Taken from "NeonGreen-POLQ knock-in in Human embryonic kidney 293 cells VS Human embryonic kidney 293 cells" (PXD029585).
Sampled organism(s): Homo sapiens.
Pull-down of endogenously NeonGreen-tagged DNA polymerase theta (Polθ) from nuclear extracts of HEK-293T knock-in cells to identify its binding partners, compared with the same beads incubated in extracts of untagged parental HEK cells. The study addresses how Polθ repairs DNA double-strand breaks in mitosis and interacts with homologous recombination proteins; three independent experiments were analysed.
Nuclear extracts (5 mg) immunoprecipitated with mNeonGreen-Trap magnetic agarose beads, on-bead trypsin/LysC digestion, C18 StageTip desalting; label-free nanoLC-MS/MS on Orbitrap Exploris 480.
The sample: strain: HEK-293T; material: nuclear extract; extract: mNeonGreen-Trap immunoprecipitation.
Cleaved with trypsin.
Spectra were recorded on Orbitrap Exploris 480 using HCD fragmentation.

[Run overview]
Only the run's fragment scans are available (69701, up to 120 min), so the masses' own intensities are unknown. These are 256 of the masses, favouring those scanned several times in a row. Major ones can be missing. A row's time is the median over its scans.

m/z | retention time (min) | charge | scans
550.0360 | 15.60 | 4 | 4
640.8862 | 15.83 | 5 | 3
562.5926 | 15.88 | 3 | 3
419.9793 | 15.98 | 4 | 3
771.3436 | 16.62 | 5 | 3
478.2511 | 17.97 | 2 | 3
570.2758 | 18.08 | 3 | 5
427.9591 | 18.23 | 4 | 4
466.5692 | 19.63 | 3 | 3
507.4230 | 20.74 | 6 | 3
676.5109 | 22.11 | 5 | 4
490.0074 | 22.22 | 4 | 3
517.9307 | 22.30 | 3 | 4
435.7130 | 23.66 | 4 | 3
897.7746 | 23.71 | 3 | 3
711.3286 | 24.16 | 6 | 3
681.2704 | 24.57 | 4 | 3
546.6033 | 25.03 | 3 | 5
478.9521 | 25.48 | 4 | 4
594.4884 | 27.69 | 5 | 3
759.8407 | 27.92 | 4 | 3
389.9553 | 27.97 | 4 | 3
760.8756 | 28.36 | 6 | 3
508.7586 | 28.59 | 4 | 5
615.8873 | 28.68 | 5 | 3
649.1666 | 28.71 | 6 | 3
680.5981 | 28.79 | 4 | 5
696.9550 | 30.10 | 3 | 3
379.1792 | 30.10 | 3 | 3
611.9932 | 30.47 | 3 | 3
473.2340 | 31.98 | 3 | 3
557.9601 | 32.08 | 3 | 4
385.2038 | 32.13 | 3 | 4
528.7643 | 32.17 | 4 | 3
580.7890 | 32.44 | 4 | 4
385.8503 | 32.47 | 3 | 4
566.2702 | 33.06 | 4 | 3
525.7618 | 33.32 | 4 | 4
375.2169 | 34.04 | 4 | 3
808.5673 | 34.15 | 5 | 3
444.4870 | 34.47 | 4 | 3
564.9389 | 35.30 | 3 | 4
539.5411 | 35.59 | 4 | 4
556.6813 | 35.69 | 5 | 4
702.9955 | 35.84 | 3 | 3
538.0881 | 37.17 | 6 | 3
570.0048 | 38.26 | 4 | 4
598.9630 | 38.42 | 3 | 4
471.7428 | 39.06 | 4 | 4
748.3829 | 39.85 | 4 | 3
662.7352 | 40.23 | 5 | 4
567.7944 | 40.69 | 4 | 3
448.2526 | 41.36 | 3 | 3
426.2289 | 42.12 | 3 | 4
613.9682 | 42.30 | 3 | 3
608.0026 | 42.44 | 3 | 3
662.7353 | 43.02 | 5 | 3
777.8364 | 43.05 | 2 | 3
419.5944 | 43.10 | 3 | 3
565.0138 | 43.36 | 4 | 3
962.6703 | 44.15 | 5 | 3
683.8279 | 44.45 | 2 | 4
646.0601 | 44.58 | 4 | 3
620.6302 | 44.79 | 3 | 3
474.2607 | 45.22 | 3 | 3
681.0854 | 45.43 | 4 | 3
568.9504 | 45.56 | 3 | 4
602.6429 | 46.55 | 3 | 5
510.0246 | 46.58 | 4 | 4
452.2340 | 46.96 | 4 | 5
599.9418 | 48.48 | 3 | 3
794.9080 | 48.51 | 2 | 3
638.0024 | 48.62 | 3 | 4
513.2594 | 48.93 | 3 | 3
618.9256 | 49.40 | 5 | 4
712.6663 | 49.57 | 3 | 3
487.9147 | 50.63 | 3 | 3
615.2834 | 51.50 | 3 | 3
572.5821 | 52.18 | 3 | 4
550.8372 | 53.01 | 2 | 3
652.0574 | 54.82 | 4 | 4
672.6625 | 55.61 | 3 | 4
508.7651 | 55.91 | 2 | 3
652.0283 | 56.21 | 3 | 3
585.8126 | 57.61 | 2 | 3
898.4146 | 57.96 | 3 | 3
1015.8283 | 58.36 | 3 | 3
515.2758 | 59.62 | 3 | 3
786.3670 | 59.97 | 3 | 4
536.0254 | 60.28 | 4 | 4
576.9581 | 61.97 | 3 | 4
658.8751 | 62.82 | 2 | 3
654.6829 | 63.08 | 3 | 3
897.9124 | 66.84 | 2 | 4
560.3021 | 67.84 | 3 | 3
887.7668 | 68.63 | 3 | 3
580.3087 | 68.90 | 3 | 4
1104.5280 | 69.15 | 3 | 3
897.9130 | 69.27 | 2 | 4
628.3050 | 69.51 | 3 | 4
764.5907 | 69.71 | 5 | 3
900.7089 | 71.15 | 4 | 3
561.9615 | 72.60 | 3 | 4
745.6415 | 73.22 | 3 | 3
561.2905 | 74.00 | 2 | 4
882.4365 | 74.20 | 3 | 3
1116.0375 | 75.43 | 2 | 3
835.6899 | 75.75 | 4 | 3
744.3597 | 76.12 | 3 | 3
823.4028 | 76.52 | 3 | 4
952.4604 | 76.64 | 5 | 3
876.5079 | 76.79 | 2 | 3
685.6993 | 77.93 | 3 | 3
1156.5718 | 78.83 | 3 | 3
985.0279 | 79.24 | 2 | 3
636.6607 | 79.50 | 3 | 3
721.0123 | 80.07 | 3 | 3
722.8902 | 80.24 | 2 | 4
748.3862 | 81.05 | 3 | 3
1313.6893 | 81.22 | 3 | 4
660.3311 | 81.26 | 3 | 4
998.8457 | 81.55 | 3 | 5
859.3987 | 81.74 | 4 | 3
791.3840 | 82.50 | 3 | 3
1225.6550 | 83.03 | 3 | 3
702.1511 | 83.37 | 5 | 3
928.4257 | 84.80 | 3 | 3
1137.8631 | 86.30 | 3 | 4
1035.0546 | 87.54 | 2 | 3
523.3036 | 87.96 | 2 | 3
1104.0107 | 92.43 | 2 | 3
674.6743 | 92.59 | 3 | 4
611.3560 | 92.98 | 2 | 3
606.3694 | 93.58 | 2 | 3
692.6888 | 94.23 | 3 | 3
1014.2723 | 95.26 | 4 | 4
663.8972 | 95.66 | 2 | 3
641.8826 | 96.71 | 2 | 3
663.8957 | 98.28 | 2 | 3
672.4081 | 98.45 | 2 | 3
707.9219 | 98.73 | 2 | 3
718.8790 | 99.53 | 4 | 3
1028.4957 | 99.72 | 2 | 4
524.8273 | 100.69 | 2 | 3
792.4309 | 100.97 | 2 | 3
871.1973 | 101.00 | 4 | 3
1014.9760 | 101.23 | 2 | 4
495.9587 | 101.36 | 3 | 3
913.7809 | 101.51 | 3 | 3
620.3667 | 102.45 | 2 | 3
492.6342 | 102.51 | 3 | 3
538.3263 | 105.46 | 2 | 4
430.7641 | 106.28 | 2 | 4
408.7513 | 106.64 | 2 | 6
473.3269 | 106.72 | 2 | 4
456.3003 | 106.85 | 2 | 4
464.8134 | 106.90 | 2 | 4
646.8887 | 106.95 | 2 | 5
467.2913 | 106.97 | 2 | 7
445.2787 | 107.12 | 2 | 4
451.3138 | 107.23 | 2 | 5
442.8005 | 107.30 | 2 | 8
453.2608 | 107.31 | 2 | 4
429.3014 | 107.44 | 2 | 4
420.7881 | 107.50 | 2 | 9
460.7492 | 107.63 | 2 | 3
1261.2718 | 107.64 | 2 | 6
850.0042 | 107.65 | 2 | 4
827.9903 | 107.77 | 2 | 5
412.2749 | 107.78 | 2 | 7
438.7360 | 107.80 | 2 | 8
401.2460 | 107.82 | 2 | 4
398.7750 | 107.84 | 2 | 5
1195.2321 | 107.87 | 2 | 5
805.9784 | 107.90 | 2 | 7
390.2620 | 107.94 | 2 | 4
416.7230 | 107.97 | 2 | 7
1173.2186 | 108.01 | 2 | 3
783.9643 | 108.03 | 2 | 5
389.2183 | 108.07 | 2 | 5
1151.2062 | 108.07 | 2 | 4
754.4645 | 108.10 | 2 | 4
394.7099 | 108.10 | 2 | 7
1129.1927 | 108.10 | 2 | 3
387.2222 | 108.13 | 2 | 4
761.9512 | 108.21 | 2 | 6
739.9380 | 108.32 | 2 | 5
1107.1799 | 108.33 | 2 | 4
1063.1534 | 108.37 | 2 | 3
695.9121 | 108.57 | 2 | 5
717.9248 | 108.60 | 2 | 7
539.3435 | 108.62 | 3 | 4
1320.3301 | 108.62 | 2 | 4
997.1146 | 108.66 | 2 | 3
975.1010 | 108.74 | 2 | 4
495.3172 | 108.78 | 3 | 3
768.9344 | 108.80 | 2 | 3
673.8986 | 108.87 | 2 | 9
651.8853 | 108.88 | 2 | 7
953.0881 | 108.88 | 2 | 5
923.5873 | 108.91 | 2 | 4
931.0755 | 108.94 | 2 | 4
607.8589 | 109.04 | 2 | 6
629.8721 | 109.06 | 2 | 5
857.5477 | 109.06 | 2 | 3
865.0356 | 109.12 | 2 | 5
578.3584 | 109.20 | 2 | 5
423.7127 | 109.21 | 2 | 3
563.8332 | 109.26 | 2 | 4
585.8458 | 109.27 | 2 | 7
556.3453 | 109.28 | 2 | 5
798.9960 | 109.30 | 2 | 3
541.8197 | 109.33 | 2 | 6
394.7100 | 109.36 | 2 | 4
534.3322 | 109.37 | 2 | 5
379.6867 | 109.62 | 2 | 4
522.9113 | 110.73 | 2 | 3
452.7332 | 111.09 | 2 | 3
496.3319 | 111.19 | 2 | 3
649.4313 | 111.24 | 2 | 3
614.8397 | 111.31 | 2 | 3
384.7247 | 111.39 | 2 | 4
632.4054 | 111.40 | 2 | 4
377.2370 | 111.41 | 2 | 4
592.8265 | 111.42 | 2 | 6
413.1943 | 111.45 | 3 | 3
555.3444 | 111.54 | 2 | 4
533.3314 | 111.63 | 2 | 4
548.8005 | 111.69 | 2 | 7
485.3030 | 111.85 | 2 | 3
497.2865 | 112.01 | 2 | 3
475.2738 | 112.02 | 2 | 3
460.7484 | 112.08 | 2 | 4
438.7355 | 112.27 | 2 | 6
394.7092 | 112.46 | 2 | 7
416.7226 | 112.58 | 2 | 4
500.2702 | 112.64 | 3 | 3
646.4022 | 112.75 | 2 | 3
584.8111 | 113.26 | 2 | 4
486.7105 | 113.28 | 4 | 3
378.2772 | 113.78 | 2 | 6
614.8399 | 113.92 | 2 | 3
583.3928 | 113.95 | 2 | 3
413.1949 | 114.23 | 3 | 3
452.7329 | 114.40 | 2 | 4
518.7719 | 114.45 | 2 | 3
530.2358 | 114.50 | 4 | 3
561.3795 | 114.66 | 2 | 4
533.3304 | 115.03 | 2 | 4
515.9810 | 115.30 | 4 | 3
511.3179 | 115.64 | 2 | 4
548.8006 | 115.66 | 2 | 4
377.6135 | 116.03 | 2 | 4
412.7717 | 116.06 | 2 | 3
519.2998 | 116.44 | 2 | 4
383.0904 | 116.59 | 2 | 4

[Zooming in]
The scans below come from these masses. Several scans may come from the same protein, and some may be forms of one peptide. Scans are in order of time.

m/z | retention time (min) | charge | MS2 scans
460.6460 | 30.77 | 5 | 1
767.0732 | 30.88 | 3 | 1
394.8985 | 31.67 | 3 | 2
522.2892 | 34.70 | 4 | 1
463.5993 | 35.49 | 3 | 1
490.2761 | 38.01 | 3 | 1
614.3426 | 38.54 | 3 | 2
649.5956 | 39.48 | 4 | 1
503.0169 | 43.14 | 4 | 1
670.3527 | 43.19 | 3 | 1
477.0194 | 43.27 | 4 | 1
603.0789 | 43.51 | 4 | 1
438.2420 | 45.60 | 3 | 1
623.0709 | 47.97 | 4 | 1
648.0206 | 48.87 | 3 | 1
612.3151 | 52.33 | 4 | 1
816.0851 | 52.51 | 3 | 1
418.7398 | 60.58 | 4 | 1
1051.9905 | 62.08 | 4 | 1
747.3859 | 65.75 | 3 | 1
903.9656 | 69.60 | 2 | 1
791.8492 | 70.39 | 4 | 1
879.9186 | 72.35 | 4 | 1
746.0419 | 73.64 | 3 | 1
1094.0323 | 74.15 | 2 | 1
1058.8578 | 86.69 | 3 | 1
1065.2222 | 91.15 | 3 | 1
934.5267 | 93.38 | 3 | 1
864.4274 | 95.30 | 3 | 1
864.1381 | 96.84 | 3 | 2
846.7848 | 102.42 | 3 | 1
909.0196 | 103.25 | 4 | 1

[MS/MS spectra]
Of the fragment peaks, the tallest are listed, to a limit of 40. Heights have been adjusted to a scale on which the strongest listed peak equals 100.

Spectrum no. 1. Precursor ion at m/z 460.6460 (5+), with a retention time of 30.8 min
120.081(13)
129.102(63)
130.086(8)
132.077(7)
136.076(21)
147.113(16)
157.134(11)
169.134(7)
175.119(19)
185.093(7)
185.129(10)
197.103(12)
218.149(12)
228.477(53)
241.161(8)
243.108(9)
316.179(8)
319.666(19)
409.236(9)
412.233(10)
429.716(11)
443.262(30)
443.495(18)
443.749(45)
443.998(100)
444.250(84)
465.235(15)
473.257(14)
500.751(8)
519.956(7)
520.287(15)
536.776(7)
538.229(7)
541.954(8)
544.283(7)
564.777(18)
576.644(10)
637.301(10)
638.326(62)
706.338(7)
Peaks accounted for:
147.113 y1 +K
412.233 y3 +HQ
638.326 y5 +PE
319.666 y5²⁺
473.257 y8²⁺ +PPL
243.108 b2 +NQ
129.102 y1-H2O
130.086 y1-NH3
Candidate: NQLNKETDPVKSPPLPEHQK
Confidence: fairly confident

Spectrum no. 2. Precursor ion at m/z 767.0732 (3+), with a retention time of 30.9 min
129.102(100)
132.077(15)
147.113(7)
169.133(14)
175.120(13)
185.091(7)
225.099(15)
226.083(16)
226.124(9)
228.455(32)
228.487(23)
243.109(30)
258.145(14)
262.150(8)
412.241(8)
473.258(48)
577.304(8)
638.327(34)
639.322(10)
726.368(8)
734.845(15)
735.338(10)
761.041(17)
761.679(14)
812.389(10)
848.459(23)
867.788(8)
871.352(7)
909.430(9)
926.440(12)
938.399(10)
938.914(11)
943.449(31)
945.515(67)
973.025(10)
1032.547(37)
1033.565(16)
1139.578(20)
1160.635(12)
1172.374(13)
Same neutral mass as scan 1, in a different charge state and at about the same time. The peaks in common include that scan's b2, y1, y5 and y8²⁺.
Peaks accounted for:
147.113 y1 +K
638.327 y5
848.459 y7 +PL
945.515 y8 +P
473.258 y8²⁺
1032.547 y9 +S
1160.635 y10 +K
243.109 b2 +NQ
943.449 b8
1139.578 b10 +PV
726.368 b13²⁺ +KSP
129.102 y1-H2O
258.145 y2-NH3
225.099 b2-H2O
226.083 b2-NH3
926.440 b8-NH3
185.091 int(SP)
Candidate: NQLNKETDPVKSPPLPEHQK
Confidence: fairly confident

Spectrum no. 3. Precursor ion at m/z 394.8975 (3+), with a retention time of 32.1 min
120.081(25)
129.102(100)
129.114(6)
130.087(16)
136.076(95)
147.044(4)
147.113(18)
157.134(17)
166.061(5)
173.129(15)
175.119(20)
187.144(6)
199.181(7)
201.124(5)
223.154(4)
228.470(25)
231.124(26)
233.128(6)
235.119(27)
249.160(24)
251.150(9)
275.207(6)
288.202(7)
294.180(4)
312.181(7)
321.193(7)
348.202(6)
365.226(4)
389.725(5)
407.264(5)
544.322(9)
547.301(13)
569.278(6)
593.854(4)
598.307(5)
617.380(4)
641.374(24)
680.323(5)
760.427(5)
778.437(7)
Peaks accounted for:
147.113 y1 +K
294.180 y2 +F
407.264 y3 +L
544.322 y4 +H
641.374 y5 +P
321.193 y5²⁺
778.437 y6 +H
389.725 y6²⁺
129.102 y1-H2O
130.087 y1-NH3
249.160 a2
223.154 int(HL-CO)
235.119 int(HP)
251.150 int(HL)
348.202 int(PHL)
120.081 Imm-F
136.076 Imm-Y
Candidate: YIKHPHLFK
Confidence: confident

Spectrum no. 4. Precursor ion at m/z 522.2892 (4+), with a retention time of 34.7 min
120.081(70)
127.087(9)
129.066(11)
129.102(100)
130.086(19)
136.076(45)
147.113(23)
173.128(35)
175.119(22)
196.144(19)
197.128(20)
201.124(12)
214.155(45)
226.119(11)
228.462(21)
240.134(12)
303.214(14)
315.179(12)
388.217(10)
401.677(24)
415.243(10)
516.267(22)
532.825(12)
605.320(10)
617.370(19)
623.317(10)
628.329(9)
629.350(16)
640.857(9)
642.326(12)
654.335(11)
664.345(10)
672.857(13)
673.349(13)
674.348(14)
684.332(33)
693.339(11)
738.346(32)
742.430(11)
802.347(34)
Peaks accounted for:
147.113 y1 +K
303.214 y2 +R
617.370 y6
672.857 y13²⁺
516.267 b4
629.350 b5 +I
315.179 b5²⁺
742.430 b6 +L
605.320 b11²⁺
129.102 y1-H2O
130.086 y1-NH3
640.857 y13-CH4SO²⁺
664.345 y13-NH3²⁺
Candidate: IHQHILPQGQGM[+15.9949]LSGIGRK
Confidence: fairly confident

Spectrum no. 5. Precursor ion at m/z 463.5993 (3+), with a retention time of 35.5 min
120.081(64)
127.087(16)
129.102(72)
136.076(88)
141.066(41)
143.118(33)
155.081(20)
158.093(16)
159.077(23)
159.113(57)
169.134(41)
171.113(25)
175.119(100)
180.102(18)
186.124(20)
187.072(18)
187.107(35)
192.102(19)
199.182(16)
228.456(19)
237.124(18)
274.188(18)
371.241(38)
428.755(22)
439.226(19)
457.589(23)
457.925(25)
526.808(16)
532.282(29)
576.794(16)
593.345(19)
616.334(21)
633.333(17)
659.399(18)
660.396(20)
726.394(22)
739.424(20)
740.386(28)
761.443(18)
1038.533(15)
Peaks accounted for:
175.119 y1 +R
274.188 y2 +V
428.755 y7²⁺
616.334 y10²⁺ +FVE
532.282 b4
158.093 y1-NH3
237.124 y4-NH3²⁺
726.394 y6-NH3
457.589 p-NH3³⁺
120.081 Imm-F
457.925 p-NH3³⁺ M+1
Candidate: RFVEIPRESVR selected as M+1
Confidence: leaning

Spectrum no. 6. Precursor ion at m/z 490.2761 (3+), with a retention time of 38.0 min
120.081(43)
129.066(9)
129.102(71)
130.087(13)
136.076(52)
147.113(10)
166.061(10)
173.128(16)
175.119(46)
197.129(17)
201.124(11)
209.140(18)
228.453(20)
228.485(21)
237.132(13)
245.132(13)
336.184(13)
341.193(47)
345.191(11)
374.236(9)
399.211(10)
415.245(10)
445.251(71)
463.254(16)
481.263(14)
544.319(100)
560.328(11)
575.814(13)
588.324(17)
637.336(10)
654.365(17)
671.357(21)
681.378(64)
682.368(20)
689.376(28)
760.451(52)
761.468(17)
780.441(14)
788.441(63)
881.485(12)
Peaks accounted for:
175.119 y1 +R
445.251 y4 +GNV
544.319 y5 +V
681.378 y6 +H
341.193 y6²⁺
780.441 y7 +V
245.132 b4²⁺
588.324 b5 +V
689.376 b6 +T
345.191 b6²⁺
788.441 b7 +V
463.254 b8²⁺ +H
671.357 b6-H2O
336.184 b6-H2O²⁺
560.328 a5
760.451 a7
173.128 int(VT-CO)
201.124 int(VT)
209.140 int(VH-CO)
237.132 int(VH)
120.081 Imm-F
Candidate: RGFQVTVHVGNVR
Confidence: confident

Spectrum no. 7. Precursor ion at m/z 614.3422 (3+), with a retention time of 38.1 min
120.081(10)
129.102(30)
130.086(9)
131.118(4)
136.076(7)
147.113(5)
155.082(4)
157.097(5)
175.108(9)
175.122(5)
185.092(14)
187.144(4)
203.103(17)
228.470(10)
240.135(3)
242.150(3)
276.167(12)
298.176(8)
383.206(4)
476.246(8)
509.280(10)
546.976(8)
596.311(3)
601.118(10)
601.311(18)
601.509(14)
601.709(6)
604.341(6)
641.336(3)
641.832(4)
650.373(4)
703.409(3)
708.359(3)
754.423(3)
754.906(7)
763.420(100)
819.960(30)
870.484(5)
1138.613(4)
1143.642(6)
Peaks accounted for:
175.122 y1 +R
276.167 y2 +T
476.246 y4 +AE
604.341 y5 +K
703.409 y6 +V
1143.642 y10
650.373 y11²⁺ +R
763.420 y13²⁺ +PE
509.280 y13³⁺
819.960 y14²⁺ +L
546.976 y14³⁺
870.484 y15²⁺ +T
203.103 b2 +TT
1138.613 b10
754.906 y13-NH3²⁺
185.092 b2-H2O
298.176 b3-H2O
175.108 a2
383.206 int(PER)
Candidate: TTLPERPLTEVKAETR
Confidence: confident

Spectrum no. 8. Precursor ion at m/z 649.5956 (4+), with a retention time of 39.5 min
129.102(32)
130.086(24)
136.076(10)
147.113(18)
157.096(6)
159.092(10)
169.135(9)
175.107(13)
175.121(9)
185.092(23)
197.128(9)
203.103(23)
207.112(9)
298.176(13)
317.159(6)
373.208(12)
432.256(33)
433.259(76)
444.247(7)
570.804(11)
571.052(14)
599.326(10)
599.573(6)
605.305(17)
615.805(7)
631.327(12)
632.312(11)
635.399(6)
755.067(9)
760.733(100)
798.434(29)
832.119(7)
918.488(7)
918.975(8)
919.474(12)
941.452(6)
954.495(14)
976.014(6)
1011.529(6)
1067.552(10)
Against scan 7, this peptide measures about 754.35 Da heavier. Shared peaks include scan 7's b2. Moved by the same mass, divided by the ion's charge: that scan's y13³⁺ to 760.733 (y20³⁺ here), y14³⁺ to 798.434 (y21³⁺ here).
Peaks accounted for:
147.113 y1 +K
373.208 y3 +PE
444.247 y4 +A
615.805 y11²⁺
760.733 y20³⁺
570.804 y20⁴⁺
798.434 y21³⁺ +L
832.119 y22³⁺ +T
203.103 b2 +TT
129.102 y1-H2O
130.086 y1-NH3
185.092 b2-H2O
298.176 b3-H2O
1067.552 b19-H2O²⁺
175.107 a2
571.052 y20⁴⁺ M+1
Candidate: TTLPERPLTEVKAETRAEEAPEK
Confidence: fairly confident

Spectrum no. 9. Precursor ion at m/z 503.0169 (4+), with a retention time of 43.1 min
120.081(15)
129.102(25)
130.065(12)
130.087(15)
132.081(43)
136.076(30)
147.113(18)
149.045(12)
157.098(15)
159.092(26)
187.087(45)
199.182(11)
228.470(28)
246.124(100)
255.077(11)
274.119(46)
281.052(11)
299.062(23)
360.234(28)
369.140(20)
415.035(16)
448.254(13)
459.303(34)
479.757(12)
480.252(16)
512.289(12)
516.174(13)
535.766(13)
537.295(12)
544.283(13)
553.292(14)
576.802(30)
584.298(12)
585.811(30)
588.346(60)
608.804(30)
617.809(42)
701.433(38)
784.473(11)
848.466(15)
Peaks accounted for:
147.113 y1 +K
537.295 y14³⁺
512.289 b10²⁺
129.102 y1-H2O
130.087 y1-NH3
544.283 y4-NH3
157.098 a2
159.092 Imm-W
Candidate: SPAGSPELRKPSGSPDLWK
Confidence: tentative
Probably co-isolated: SWEEQM[+15.9949]IEVGRK [z=3] - b2 274.119, y3 360.234, y4 459.303, y5 588.346, y6 701.433, y7 848.466

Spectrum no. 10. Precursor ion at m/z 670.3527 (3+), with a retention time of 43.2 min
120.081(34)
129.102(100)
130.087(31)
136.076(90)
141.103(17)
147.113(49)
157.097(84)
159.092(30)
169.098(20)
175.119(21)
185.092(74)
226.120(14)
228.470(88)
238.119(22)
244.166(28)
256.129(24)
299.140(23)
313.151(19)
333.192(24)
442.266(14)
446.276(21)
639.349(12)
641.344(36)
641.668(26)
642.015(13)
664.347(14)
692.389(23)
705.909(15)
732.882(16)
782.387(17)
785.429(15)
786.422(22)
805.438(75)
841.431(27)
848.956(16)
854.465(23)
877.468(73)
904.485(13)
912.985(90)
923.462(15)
Peaks accounted for:
147.113 y1 +K
333.192 y2 +W
446.276 y3 +L
692.389 y12²⁺
805.438 y14²⁺ +PE
848.956 y15²⁺ +S
877.468 y16²⁺ +G
912.985 y17²⁺ +A
641.344 y18³⁺ +P
185.092 b2 +SP
256.129 b3 +A
313.151 b4 +G
782.387 b16²⁺
129.102 y1-H2O
130.087 y1-NH3
238.119 b3-H2O
923.462 b18-NH3²⁺
157.097 a2
664.347 p-H2O³⁺
141.103 int(PA-CO)
169.098 int(PA)
226.120 int(PAG)
159.092 Imm-W
Candidate: SPAGSPELRKPSGSPDLWK
Confidence: fairly confident

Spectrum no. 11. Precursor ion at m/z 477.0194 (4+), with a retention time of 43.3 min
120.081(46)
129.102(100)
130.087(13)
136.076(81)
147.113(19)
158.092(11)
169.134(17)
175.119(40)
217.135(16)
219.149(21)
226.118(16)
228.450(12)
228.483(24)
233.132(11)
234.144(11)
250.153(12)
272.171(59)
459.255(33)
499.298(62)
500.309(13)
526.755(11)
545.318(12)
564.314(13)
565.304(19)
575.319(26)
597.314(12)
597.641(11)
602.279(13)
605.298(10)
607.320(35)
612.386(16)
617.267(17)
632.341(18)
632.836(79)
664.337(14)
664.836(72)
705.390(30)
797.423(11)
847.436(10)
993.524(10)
Peaks accounted for:
175.119 y1 +R
499.298 y4 +PQV
250.153 y4²⁺
612.386 y5 +I
526.755 b10²⁺
158.092 y1-NH3
226.118 b2-H2O
Candidate: KDVSHSSPVDLKIPQVR
Confidence: fairly confident

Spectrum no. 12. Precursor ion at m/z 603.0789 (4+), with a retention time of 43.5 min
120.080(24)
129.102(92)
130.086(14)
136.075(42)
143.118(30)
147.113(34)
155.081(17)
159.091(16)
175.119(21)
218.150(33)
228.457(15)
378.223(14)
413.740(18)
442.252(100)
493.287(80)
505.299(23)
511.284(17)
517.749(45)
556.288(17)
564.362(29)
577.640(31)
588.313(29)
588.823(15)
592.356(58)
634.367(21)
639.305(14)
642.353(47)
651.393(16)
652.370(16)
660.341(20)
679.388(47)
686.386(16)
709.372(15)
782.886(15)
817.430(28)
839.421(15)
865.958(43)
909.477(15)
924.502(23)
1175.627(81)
Peaks accounted for:
147.113 y1 +K
924.502 y8
511.284 y9²⁺ +P
1175.627 y11 +PG
588.313 y11²⁺
652.370 y12²⁺ +K
817.430 y15²⁺ +GSW
865.958 y16²⁺ +P
577.640 y16³⁺
909.477 y17²⁺ +S
493.287 b5
592.356 b6 +V
679.388 b7 +S
129.102 y1-H2O
130.086 y1-NH3
564.362 a6
651.393 a7
155.081 int(PG)
556.288 int(PGSWK)
159.091 Imm-W
Candidate: RPAPAVSPGSWKPGPPGSPRPWK
Confidence: fairly confident

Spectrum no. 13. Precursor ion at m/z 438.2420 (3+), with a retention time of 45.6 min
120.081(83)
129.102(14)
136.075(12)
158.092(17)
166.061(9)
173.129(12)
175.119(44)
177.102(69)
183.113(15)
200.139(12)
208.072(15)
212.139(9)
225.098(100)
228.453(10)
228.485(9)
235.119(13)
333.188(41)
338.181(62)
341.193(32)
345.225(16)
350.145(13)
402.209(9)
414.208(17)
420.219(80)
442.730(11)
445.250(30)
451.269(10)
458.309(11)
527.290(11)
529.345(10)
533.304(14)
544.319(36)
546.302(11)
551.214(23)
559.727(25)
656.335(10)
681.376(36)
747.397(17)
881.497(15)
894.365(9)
Against scan 6, the neutral mass is about 156.10 Da lighter. Recurring here: that scan's y1, y4, y5, y6 and y6²⁺.
Peaks accounted for:
175.119 y1 +R
445.250 y4 +GNV
544.319 y5 +V
681.376 y6 +H
341.193 y6²⁺
881.497 y8 +TV
158.092 y1-NH3
527.290 y5-NH3
546.302 y10-NH3²⁺
414.208 b4-H2O
177.102 a2
338.181 int(TVH)
120.081 Imm-F
Candidate: GFQVTVHVGNVR
Confidence: fairly confident

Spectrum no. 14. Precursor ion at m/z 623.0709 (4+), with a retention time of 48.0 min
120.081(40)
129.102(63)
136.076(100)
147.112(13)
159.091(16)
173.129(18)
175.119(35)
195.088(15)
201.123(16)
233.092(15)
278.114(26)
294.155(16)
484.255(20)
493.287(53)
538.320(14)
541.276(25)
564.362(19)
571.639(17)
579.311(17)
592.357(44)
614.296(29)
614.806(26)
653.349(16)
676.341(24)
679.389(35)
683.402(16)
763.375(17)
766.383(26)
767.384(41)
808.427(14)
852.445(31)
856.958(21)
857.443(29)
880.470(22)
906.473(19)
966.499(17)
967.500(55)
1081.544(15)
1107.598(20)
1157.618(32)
Relative to scan 12, this peptide measures about 79.97 Da heavier. The peaks in common include scan 12's b5, b6, b7 and y1.
Peaks accounted for:
147.112 y1 +K
683.402 y5
493.287 b5
592.357 b6 +V
679.389 b7 +S
129.102 y1-H2O
1157.618 y11-H3PO4
579.311 y11-H3PO4²⁺
808.427 y15-H3PO4²⁺
856.958 y16-H3PO4²⁺
564.362 a6
159.091 Imm-W
Candidate: RPAPAVSPGSWKPGPPGS[+79.9663]PRPWK
Confidence: leaning

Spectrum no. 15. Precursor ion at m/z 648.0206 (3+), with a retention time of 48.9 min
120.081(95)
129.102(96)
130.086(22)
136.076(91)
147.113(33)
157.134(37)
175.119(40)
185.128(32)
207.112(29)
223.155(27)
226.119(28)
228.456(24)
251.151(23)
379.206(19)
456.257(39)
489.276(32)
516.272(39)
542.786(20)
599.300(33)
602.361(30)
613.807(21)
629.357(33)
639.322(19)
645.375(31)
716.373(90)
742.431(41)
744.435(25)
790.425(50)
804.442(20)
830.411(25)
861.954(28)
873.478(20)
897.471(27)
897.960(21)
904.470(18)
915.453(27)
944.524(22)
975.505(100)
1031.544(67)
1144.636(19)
Against scan 4, this peptide measures about 144.09 Da lighter. The peaks in common include scan 4's b4, b5 and b6.
Peaks accounted for:
175.119 y1 +R
489.276 y5
602.361 y6 +L
790.425 y8 +GM
975.505 y10 +GQ
251.151 b2 +IH
379.206 b3 +Q
516.272 b4 +H
629.357 b5 +I
742.431 b6 +L
716.373 y7-NH3
223.155 a2
Candidate: IHQHILPQGQGMLSGIGR
Confidence: confident
Probably co-isolated: LAETQEEISAEVAAKAER [z=3] - b2 185.128, y7 744.435, y8 873.478, y10 1031.544, y11 1144.636

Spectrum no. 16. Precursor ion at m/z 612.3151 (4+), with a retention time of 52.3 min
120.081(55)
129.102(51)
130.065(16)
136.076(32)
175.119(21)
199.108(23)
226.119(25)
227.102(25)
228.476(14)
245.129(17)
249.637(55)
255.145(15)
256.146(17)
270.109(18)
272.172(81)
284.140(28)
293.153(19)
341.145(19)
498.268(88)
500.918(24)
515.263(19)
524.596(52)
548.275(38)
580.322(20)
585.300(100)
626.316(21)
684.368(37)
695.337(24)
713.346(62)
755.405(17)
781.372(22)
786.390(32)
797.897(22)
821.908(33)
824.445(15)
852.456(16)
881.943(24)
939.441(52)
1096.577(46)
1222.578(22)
Peaks accounted for:
175.119 y1 +R
272.172 y2 +P
498.268 y4 +PE
249.637 y4²⁺
585.300 y5 +S
293.153 y5²⁺
684.368 y6 +V
755.405 y7 +A
852.456 y8 +P
1096.577 y10 +PF
626.316 b6
713.346 b7 +S
939.441 b9 +PE
1222.578 b11 +PW
797.897 b14²⁺ +KPF
881.943 b16²⁺ +PA
255.145 y2-NH3
695.337 b7-H2O
199.108 int(PE-CO)
227.102 int(PE)
245.129 int(PF)
256.146 int(PW-CO)
284.140 int(PW)
120.081 Imm-F
Candidate: KPSPSESPEPWKPFPAVSPEPR
Confidence: confident

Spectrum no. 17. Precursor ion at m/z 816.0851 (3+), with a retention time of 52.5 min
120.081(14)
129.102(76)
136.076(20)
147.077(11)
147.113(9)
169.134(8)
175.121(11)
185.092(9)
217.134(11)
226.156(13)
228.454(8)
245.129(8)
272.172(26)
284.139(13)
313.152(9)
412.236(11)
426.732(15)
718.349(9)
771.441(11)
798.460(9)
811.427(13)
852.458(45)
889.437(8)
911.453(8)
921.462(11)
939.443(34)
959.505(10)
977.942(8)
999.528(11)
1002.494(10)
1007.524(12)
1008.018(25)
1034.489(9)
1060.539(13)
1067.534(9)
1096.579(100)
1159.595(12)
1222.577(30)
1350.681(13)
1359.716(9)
Same neutral mass as scan 16, in a different charge state and at about the same time. Recurring here: scan 16's b9, b11, y1, y2, y8 and y10.
Peaks accounted for:
175.121 y1 +R
272.172 y2 +P
852.458 y8
426.732 y8²⁺
999.528 y9 +F
1096.579 y10 +P
1067.534 y19²⁺
226.156 b2 +KP
939.443 b9
1222.577 b11 +PW
1350.681 b12 +K
911.453 a9
185.092 int(PS)
217.134 int(PF-CO)
245.129 int(PF)
284.139 int(PW)
412.236 int(PWK)
120.081 Imm-F
Candidate: KPSPSESPEPWKPFPAVSPEPR
Confidence: fairly confident

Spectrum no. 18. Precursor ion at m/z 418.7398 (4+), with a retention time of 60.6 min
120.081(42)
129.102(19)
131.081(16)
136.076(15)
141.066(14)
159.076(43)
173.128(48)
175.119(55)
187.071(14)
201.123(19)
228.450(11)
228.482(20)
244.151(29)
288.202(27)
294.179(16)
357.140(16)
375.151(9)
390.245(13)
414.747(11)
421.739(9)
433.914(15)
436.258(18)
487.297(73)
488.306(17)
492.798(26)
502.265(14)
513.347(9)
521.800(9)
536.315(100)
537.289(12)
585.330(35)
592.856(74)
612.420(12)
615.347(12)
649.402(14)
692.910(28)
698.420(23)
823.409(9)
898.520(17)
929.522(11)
Peaks accounted for:
175.119 y1 +R
390.245 y3 +SK
487.297 y4 +P
244.151 y4²⁺
436.258 y7²⁺ +LRD
492.798 y8²⁺ +L
536.315 y9²⁺ +S
592.856 y10²⁺ +L
649.402 y11²⁺ +I
692.910 y12²⁺ +S
159.076 b2 +TG
375.151 b4 +ES
141.066 b2-H2O
357.140 b4-H2O
131.081 a2
173.128 int(SI-CO)
187.071 int(GE)
201.123 int(SI)
Candidate: TGESILSLLRDPSKR
Confidence: confident

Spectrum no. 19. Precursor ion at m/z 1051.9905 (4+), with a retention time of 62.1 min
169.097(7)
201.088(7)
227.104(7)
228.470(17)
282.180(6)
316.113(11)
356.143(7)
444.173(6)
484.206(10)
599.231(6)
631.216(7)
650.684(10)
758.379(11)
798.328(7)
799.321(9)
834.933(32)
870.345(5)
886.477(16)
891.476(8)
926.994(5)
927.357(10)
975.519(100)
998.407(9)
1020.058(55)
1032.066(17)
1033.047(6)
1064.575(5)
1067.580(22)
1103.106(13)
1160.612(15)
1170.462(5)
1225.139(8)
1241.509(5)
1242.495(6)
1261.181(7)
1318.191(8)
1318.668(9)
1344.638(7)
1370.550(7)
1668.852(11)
Peaks accounted for:
758.379 y6
886.477 y7 +K
1344.638 y11
1668.852 y14 +PVK
834.933 y14²⁺
891.476 y15²⁺ +L
926.994 y16²⁺ +A
975.519 y17²⁺ +P
650.684 y17³⁺
1032.066 y18²⁺ +L
1067.580 y19²⁺ +A
1103.106 y20²⁺ +A
1160.612 y21²⁺ +D
1225.139 y22²⁺ +E
484.206 b5
798.328 b8 +QDA
927.357 b9 +E
998.407 b10 +A
1170.462 b12 +GD
1241.509 b13 +A
1370.550 b14 +E
169.097 int(AP)
201.088 int(AE)
227.104 int(PE)
282.180 int(ALP)
316.113 int(DAE)
356.143 int(PEE)
444.173 int(EQDA)
599.231 int(PEEQD)
Candidate: GAPEEQDAEAGDAEAEDAEDAALPALPVKDVEDKPEQQTR
Confidence: fairly confident

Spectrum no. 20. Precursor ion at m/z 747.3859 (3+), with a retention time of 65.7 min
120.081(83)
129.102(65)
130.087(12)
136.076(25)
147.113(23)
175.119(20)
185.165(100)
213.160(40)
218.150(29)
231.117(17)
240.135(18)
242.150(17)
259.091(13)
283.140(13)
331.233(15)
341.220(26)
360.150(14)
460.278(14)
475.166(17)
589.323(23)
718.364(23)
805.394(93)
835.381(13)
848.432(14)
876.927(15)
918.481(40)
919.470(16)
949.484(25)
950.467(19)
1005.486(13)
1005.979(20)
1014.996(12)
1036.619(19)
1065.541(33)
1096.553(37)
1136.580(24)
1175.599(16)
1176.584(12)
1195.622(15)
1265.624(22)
Peaks accounted for:
147.113 y1 +K
218.150 y2 +A
331.233 y3 +I
460.278 y4 +E
805.394 y7 +SEE
918.481 y8 +I
1065.541 y9 +F
1136.580 y10 +A
1265.624 y11 +E
876.927 y15²⁺
950.467 y16²⁺ +F
213.160 b2 +VL
341.220 b3 +Q
589.323 b5 +FT
718.364 b6 +E
1175.599 b10
129.102 y1-H2O
130.087 y1-NH3
1005.486 y17-H2O²⁺
1005.979 y17-NH3²⁺
185.165 a2
242.150 int(LQ)
259.091 int(EE)
475.166 int(SEEE)
120.081 Imm-F
Candidate: VLQFTEEKEAFISEEEIAK
Confidence: confident

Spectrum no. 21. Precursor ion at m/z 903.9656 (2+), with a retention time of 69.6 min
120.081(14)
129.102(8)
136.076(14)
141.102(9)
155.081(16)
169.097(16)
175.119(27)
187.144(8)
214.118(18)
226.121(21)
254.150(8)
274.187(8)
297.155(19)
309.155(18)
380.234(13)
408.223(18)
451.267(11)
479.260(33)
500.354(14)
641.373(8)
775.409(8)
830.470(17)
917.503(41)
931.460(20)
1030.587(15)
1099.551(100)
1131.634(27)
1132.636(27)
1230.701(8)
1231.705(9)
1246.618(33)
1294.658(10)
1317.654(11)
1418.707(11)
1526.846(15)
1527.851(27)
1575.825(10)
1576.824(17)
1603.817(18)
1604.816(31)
Peaks accounted for:
175.119 y1 +R
931.460 y9
1099.551 y11 +PA
1246.618 y12 +F
1317.654 y13 +A
1418.707 y14 +T
120.081 Imm-F
136.076 Imm-Y
Candidate: LFQTAFPAPYGPSPASR
Confidence: fairly confident

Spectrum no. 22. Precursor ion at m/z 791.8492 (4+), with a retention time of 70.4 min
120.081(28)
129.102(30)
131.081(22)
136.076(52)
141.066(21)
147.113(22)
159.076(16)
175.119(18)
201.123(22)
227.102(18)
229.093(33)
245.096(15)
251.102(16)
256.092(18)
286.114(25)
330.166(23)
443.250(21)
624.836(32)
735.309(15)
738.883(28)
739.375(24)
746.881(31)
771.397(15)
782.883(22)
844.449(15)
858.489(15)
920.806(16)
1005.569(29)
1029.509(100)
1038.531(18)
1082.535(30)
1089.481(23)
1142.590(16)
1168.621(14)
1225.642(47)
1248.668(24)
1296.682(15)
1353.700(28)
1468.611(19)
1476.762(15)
Peaks accounted for:
147.113 y1 +K
1468.611 y14
159.076 b2 +GT
129.102 y1-H2O
141.066 b2-H2O
256.092 b3-H2O
131.081 a2
120.081 Imm-F
136.076 Imm-Y
Candidate: GTDYENVQIHMGTIHPEFCDEMDAGGLGK
Confidence: tentative

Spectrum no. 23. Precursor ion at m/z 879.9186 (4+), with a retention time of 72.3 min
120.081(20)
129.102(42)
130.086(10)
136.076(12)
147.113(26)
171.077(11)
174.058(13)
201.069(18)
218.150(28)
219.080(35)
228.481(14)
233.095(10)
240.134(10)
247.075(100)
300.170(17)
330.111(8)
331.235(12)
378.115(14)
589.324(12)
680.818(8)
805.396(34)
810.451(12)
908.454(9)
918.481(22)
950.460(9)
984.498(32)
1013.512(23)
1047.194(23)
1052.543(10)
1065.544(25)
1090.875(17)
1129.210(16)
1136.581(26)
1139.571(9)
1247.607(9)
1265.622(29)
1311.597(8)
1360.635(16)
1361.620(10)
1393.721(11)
Relative to scan 20, the neutral mass is about 1276.51 Da heavier. Recurring here: that scan's y2, y3, y7, y8, y9, y10, y11 and y16²⁺.
Peaks accounted for:
147.113 y1 +K
218.150 y2 +A
331.235 y3 +I
589.324 y5 +EE
805.396 y7 +SE
918.481 y8 +I
1065.544 y9 +F
1136.581 y10 +A
1265.622 y11 +E
1393.721 y12 +K
950.460 y16²⁺
984.498 y25³⁺
1013.512 y26³⁺ +S
1047.194 y27³⁺ +T
1090.875 y28³⁺ +M
1129.210 y29³⁺ +D
247.075 b2 +MD
378.115 b3 +M
129.102 y1-H2O
130.086 y1-NH3
1247.607 y11-H2O
219.080 a2
233.095 int(MT)
120.081 Imm-F
Candidate: MDMTSPEQSRNVLQFTEEKEAFISEEEIAK
Confidence: confident

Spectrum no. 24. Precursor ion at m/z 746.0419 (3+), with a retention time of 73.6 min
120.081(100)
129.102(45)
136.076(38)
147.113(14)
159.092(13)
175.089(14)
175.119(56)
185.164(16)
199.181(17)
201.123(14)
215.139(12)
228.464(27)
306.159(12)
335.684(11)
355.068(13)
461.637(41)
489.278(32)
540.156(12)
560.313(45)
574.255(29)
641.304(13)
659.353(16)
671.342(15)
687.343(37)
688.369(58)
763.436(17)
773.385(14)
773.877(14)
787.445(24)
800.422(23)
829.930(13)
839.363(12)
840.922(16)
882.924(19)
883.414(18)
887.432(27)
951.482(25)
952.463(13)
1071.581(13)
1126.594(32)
Peaks accounted for:
147.113 y1 +K
763.436 y7
574.255 b5
687.343 b6 +I
800.422 b7 +I
129.102 y1-H2O
201.123 y2-NH3
120.081 Imm-F
Candidate: RSDSQIIENDSDLFVDLAAK
Confidence: fairly confident

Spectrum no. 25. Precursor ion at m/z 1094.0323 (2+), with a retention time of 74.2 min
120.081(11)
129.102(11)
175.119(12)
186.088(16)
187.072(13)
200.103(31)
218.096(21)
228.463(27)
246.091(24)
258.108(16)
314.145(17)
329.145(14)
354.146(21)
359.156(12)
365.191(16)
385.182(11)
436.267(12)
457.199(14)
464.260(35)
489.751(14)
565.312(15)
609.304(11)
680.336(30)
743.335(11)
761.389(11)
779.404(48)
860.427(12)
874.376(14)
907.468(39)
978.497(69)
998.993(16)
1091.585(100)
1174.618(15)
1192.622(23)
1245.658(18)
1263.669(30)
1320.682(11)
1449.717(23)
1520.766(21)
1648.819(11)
Peaks accounted for:
354.146 y3 +MGF
365.191 b4
464.260 b5 +V
565.312 b6 +T
680.336 b7 +D
779.404 b8 +V
907.468 b9 +Q
978.497 b10 +A
1091.585 b11 +I
1192.622 b12 +T
1263.669 b13 +A
1320.682 b14 +G
1449.717 b15 +E
1520.766 b16 +A
1648.819 b17 +Q
860.427 b18²⁺ +A
761.389 b8-H2O
1174.618 b12-H2O
1245.658 b13-H2O
436.267 a5
186.088 int(AN)
187.072 int(GE)
200.103 int(QA)
218.096 int(NM-CO)
246.091 int(NM)
258.108 int(AGE)
314.145 int(QAN)
329.145 int(EAQ)
359.156 int(TAGE)
385.182 int(AQAN)
120.081 Imm-F
Candidate: GIGHVTDVQAITAGEAQANMGF
Confidence: confident

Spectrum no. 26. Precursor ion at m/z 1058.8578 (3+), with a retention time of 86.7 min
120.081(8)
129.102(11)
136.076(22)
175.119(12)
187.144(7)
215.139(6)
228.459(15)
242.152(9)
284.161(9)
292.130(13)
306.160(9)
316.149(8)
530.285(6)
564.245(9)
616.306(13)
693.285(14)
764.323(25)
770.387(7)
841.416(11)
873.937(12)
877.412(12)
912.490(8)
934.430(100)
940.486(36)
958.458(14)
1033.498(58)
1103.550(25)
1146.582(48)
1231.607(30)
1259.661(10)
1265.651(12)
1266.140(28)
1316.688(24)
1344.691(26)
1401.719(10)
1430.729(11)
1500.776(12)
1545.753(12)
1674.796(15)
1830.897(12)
Peaks accounted for:
175.119 y1 +R
306.160 y2 +M
564.245 y4 +EE
693.285 y5 +E
764.323 y6 +A
877.412 y7 +L
934.430 y8 +G
1033.498 y9 +V
1146.582 y10 +L
1259.661 y11 +L
1316.688 y12 +G
1430.729 y13 +N
1545.753 y14 +D
1674.796 y15 +E
1830.897 y17 +GV
242.152 b2 +LQ
770.387 b7
841.416 b8 +A
940.486 b9 +V
1103.550 b10 +Y
1231.607 b11 +Q
616.306 b11²⁺
1344.691 b12 +I
1401.719 b13 +G
1500.776 b14 +V
958.458 b18²⁺
912.490 a9
292.130 int(YQ)
136.076 Imm-Y
Candidate: LQEGRGEAVYQIGVEDNGLLVGLAEEEMR
Confidence: confident

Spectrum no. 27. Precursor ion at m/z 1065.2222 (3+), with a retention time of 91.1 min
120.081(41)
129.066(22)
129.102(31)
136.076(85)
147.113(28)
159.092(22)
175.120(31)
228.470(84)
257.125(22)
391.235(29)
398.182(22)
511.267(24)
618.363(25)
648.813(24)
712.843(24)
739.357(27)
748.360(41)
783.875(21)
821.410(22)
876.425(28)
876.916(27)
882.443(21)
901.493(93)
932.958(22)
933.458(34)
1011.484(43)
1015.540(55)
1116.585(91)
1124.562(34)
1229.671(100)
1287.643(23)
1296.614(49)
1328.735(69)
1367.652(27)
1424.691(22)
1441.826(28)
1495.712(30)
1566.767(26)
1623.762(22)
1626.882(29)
Peaks accounted for:
147.113 y1 +K
391.235 y3 +MI
618.363 y5 +NI
901.493 y7 +PW
1015.540 y8 +N
1116.585 y9 +T
1229.671 y10 +L
1328.735 y11 +V
1441.826 y12 +L
1626.882 y14 +GQ
882.443 b10
1011.484 b11 +E
1124.562 b12 +L
1296.614 b14 +GD
648.813 b14²⁺
1367.652 b15 +A
1424.691 b16 +G
712.843 b16²⁺
1495.712 b17 +A
748.360 b17²⁺
1566.767 b18 +A
783.875 b18²⁺
1623.762 b19 +G
876.425 b20²⁺ +Q
932.958 b21²⁺ +L
129.102 y1-H2O
739.357 b17-H2O²⁺
129.066 int(GA)
257.125 int(AGQ)
398.182 int(NPW)
511.267 int(PWNI)
159.092 Imm-W
933.458 b21²⁺ M+1
Candidate: GPSGAERGGLELGDAGAAGQLVLTNPWNIMIK selected as M+1
Confidence: confident

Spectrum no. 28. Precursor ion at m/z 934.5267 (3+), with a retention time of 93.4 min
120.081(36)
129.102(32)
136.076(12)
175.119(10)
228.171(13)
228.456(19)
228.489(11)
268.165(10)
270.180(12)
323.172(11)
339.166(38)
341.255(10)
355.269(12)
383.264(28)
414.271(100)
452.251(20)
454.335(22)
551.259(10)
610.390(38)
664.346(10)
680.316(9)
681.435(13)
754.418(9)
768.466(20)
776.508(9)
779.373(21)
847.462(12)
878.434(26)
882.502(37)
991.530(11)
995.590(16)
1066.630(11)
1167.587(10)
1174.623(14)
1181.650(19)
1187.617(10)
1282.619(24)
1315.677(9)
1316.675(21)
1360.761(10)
Peaks accounted for:
414.271 y4
610.390 y6 +PV
681.435 y7 +A
768.466 y8 +S
882.502 y9 +N
995.590 y10 +L
1066.630 y11 +A
1181.650 y12 +D
1174.623 y23²⁺
228.171 b2 +VK
341.255 b3 +I
454.335 b4 +I
776.508 b7 +PPQ
1360.761 b13
754.418 b14²⁺ +F
129.102 y1-H2O
268.165 int(APV)
323.172 int(PPQ)
355.269 int(KII)
120.081 Imm-F
Candidate: VKIIPPQPMEGLGFLDALNSAPVPGIK
Confidence: confident

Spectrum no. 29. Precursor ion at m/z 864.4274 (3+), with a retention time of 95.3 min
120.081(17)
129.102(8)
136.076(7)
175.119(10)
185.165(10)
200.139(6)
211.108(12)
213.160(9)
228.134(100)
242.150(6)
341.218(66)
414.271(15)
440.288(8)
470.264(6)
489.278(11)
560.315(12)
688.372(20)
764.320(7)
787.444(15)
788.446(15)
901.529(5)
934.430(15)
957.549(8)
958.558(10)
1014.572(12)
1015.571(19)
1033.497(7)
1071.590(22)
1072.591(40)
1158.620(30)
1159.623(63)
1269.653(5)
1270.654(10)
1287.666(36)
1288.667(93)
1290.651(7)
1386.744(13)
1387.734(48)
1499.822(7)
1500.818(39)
Relative to scan 26, this peptide measures about 583.29 Da lighter. Recurring here: scan 26's y1, y6, y8 and y9.
Peaks accounted for:
175.119 y1 +R
764.320 y6
934.430 y8 +GL
1033.497 y9 +V
136.076 Imm-Y
Candidate: GEAVYQIGVEDNGLLVGLAEEEMR
Confidence: tentative

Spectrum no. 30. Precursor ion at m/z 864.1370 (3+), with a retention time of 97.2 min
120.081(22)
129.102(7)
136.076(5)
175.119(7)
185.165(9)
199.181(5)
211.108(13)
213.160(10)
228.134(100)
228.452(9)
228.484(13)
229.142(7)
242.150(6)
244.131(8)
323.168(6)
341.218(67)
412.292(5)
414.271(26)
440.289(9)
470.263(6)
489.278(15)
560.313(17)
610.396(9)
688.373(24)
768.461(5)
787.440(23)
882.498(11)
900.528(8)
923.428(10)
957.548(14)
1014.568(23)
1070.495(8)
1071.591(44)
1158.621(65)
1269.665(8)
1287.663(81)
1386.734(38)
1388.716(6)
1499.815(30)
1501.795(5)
Relative to scan 28, this peptide measures about 211.17 Da lighter. Recurring here: scan 28's y4, y6, y8 and y9.
Peaks accounted for:
414.271 y4
610.396 y6 +PV
341.218 y7²⁺ +A
768.461 y8 +S
882.498 y9 +N
129.102 y1-H2O
199.181 a2
120.081 Imm-F
Candidate: IIPPQPM[+15.9949]EGLGFLDALNSAPVPGIK
Confidence: tentative

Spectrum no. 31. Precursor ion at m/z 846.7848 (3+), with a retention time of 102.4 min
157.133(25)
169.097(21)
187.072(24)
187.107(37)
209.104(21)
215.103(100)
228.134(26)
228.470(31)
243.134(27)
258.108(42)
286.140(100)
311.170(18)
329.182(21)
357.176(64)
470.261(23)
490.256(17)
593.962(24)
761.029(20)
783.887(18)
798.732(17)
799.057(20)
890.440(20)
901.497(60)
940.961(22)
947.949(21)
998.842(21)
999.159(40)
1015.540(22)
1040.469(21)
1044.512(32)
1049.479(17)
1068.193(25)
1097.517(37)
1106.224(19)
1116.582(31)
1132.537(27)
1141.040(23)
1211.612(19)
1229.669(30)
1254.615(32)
Peaks accounted for:
901.497 y7
1015.540 y8 +N
1116.582 y9 +T
1229.669 y10 +L
228.134 b3 +GGL
357.176 b4 +E
470.261 b5 +L
1097.517 b13
329.182 a4
286.140 int(LGD)
Candidate: GGLELGDAGAAGQLVLTNPWNIMIK
Confidence: fairly confident

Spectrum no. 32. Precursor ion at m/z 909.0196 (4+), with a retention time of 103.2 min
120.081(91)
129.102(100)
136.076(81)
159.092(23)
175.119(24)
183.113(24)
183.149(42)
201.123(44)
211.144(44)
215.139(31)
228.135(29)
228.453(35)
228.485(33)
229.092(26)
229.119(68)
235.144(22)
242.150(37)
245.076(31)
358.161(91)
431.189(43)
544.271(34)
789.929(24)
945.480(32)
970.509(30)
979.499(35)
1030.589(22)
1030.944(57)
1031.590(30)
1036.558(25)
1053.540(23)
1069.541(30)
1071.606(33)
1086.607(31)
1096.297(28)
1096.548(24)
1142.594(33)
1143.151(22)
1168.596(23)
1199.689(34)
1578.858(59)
Peaks accounted for:
1168.596 y10
1578.858 y14
789.929 y14²⁺
1030.589 y27³⁺
431.189 b4
544.271 b5 +I
129.102 y1-H2O
201.123 y2-NH3
1036.558 y9-NH3
970.509 y17-NH3²⁺
Candidate: TTNNIPLLQQILLTLQHLPLTVDHLKQNNTAK
Confidence: tentative

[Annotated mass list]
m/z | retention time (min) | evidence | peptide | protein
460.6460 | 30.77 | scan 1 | NQLNKETDPVKSPPLPEHQK | CHAMP1
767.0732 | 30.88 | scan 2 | NQLNKETDPVKSPPLPEHQK | CHAMP1
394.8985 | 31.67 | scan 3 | YIKHPHLFK | DNTTIP1
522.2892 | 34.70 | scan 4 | IHQHILPQGQGM[+15.9949]LSGIGRK | NUP133
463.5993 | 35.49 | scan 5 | RFVEIPRESVR selected as M+1 (uncertain) | TAF6L, if the peptide is right
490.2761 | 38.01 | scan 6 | RGFQVTVHVGNVR | GTPBP2
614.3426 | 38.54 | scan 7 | TTLPERPLTEVKAETR | PPP1R10
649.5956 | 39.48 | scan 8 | TTLPERPLTEVKAETRAEEAPEK | PPP1R10
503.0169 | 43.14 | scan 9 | SPAGSPELRKPSGSPDLWK (uncertain) | CHAMP1, if the peptide is right
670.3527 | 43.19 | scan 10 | SPAGSPELRKPSGSPDLWK | CHAMP1
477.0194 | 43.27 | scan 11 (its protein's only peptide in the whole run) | KDVSHSSPVDLKIPQVR | LCOR (rests on one peptide)
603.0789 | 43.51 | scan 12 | RPAPAVSPGSWKPGPPGSPRPWK | CHAMP1
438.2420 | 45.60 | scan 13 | GFQVTVHVGNVR | GTPBP2
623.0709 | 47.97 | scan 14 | RPAPAVSPGSWKPGPPGS[+79.9663]PRPWK (uncertain) | CHAMP1, if the peptide is right
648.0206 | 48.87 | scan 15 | IHQHILPQGQGMLSGIGR | NUP133
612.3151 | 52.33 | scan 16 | KPSPSESPEPWKPFPAVSPEPR | CHAMP1
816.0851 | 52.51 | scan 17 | KPSPSESPEPWKPFPAVSPEPR | CHAMP1
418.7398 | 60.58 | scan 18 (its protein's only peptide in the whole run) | TGESILSLLRDPSKR | ALG3 (rests on one peptide)
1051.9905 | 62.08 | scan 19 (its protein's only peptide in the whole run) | GAPEEQDAEAGDAEAEDAEDAALPALPVKDVEDKPEQQTR | CCSAP (rests on one peptide)
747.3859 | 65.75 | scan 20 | VLQFTEEKEAFISEEEIAK | CHAMP1
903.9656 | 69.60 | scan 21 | LFQTAFPAPYGPSPASR | TAF6L
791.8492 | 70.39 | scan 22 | GTDYENVQIHMGTIHPEFCDEMDAGGLGK (uncertain) | CHAMP1, if the peptide is right
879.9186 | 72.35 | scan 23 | MDMTSPEQSRNVLQFTEEKEAFISEEEIAK | CHAMP1
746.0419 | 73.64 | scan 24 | RSDSQIIENDSDLFVDLAAK | SNRNP48
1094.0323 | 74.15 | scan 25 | GIGHVTDVQAITAGEAQANMGF | GTPBP2
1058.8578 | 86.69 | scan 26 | LQEGRGEAVYQIGVEDNGLLVGLAEEEMR | GTPBP2
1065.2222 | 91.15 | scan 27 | GPSGAERGGLELGDAGAAGQLVLTNPWNIMIK selected as M+1 | DNTTIP1
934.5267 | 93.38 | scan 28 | VKIIPPQPMEGLGFLDALNSAPVPGIK | PPP1R10
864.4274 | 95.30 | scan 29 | GEAVYQIGVEDNGLLVGLAEEEMR (uncertain) | GTPBP2, if the peptide is right
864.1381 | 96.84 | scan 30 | IIPPQPM[+15.9949]EGLGFLDALNSAPVPGIK (uncertain) | PPP1R10, if the peptide is right
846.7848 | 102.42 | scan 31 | GGLELGDAGAAGQLVLTNPWNIMIK | DNTTIP1
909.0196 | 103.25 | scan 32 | TTNNIPLLQQILLTLQHLPLTVDHLKQNNTAK (uncertain) | PPP1R10, if the peptide is right

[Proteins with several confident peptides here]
- Scans 1, 2, 10, 12, 16, 17, 20 and 23: 6 peptides of Chromosome alignment-maintaining phosphoprotein 1 (CHAMP1, Q96JM3). These scans cover residues 97-116, 280-324, 432-450 and 671-700 of its 812 residues. Scans 9, 14 and 22 may belong here too.
- Scans 3, 27 and 31: 3 peptides of Deoxynucleotidyltransferase terminal-interacting protein 1 (DNTTIP1, Q9H147). These scans cover residues 12-43 and 233-241 of its 329 residues.
- Scans 4 and 15: 2 peptides of Nuclear pore complex protein Nup133 (NUP133, Q8WUM0). These scans cover residues 240-258 of its 1156 residues.
- Scans 6, 13, 25 and 26: 4 peptides of GTP-binding protein 2 (GTPBP2, Q9BX10). These scans cover residues 93-121, 521-533 and 581-602 of its 602 residues. Scan 29 may belong here too.
- Scans 7, 8 and 28: 3 peptides of Serine/threonine-protein phosphatase 1 regulatory subunit 10 (PPP1R10, Q96QC0). These scans cover residues 168-190 and 278-304 of its 940 residues. Scans 30 and 32 may belong here too.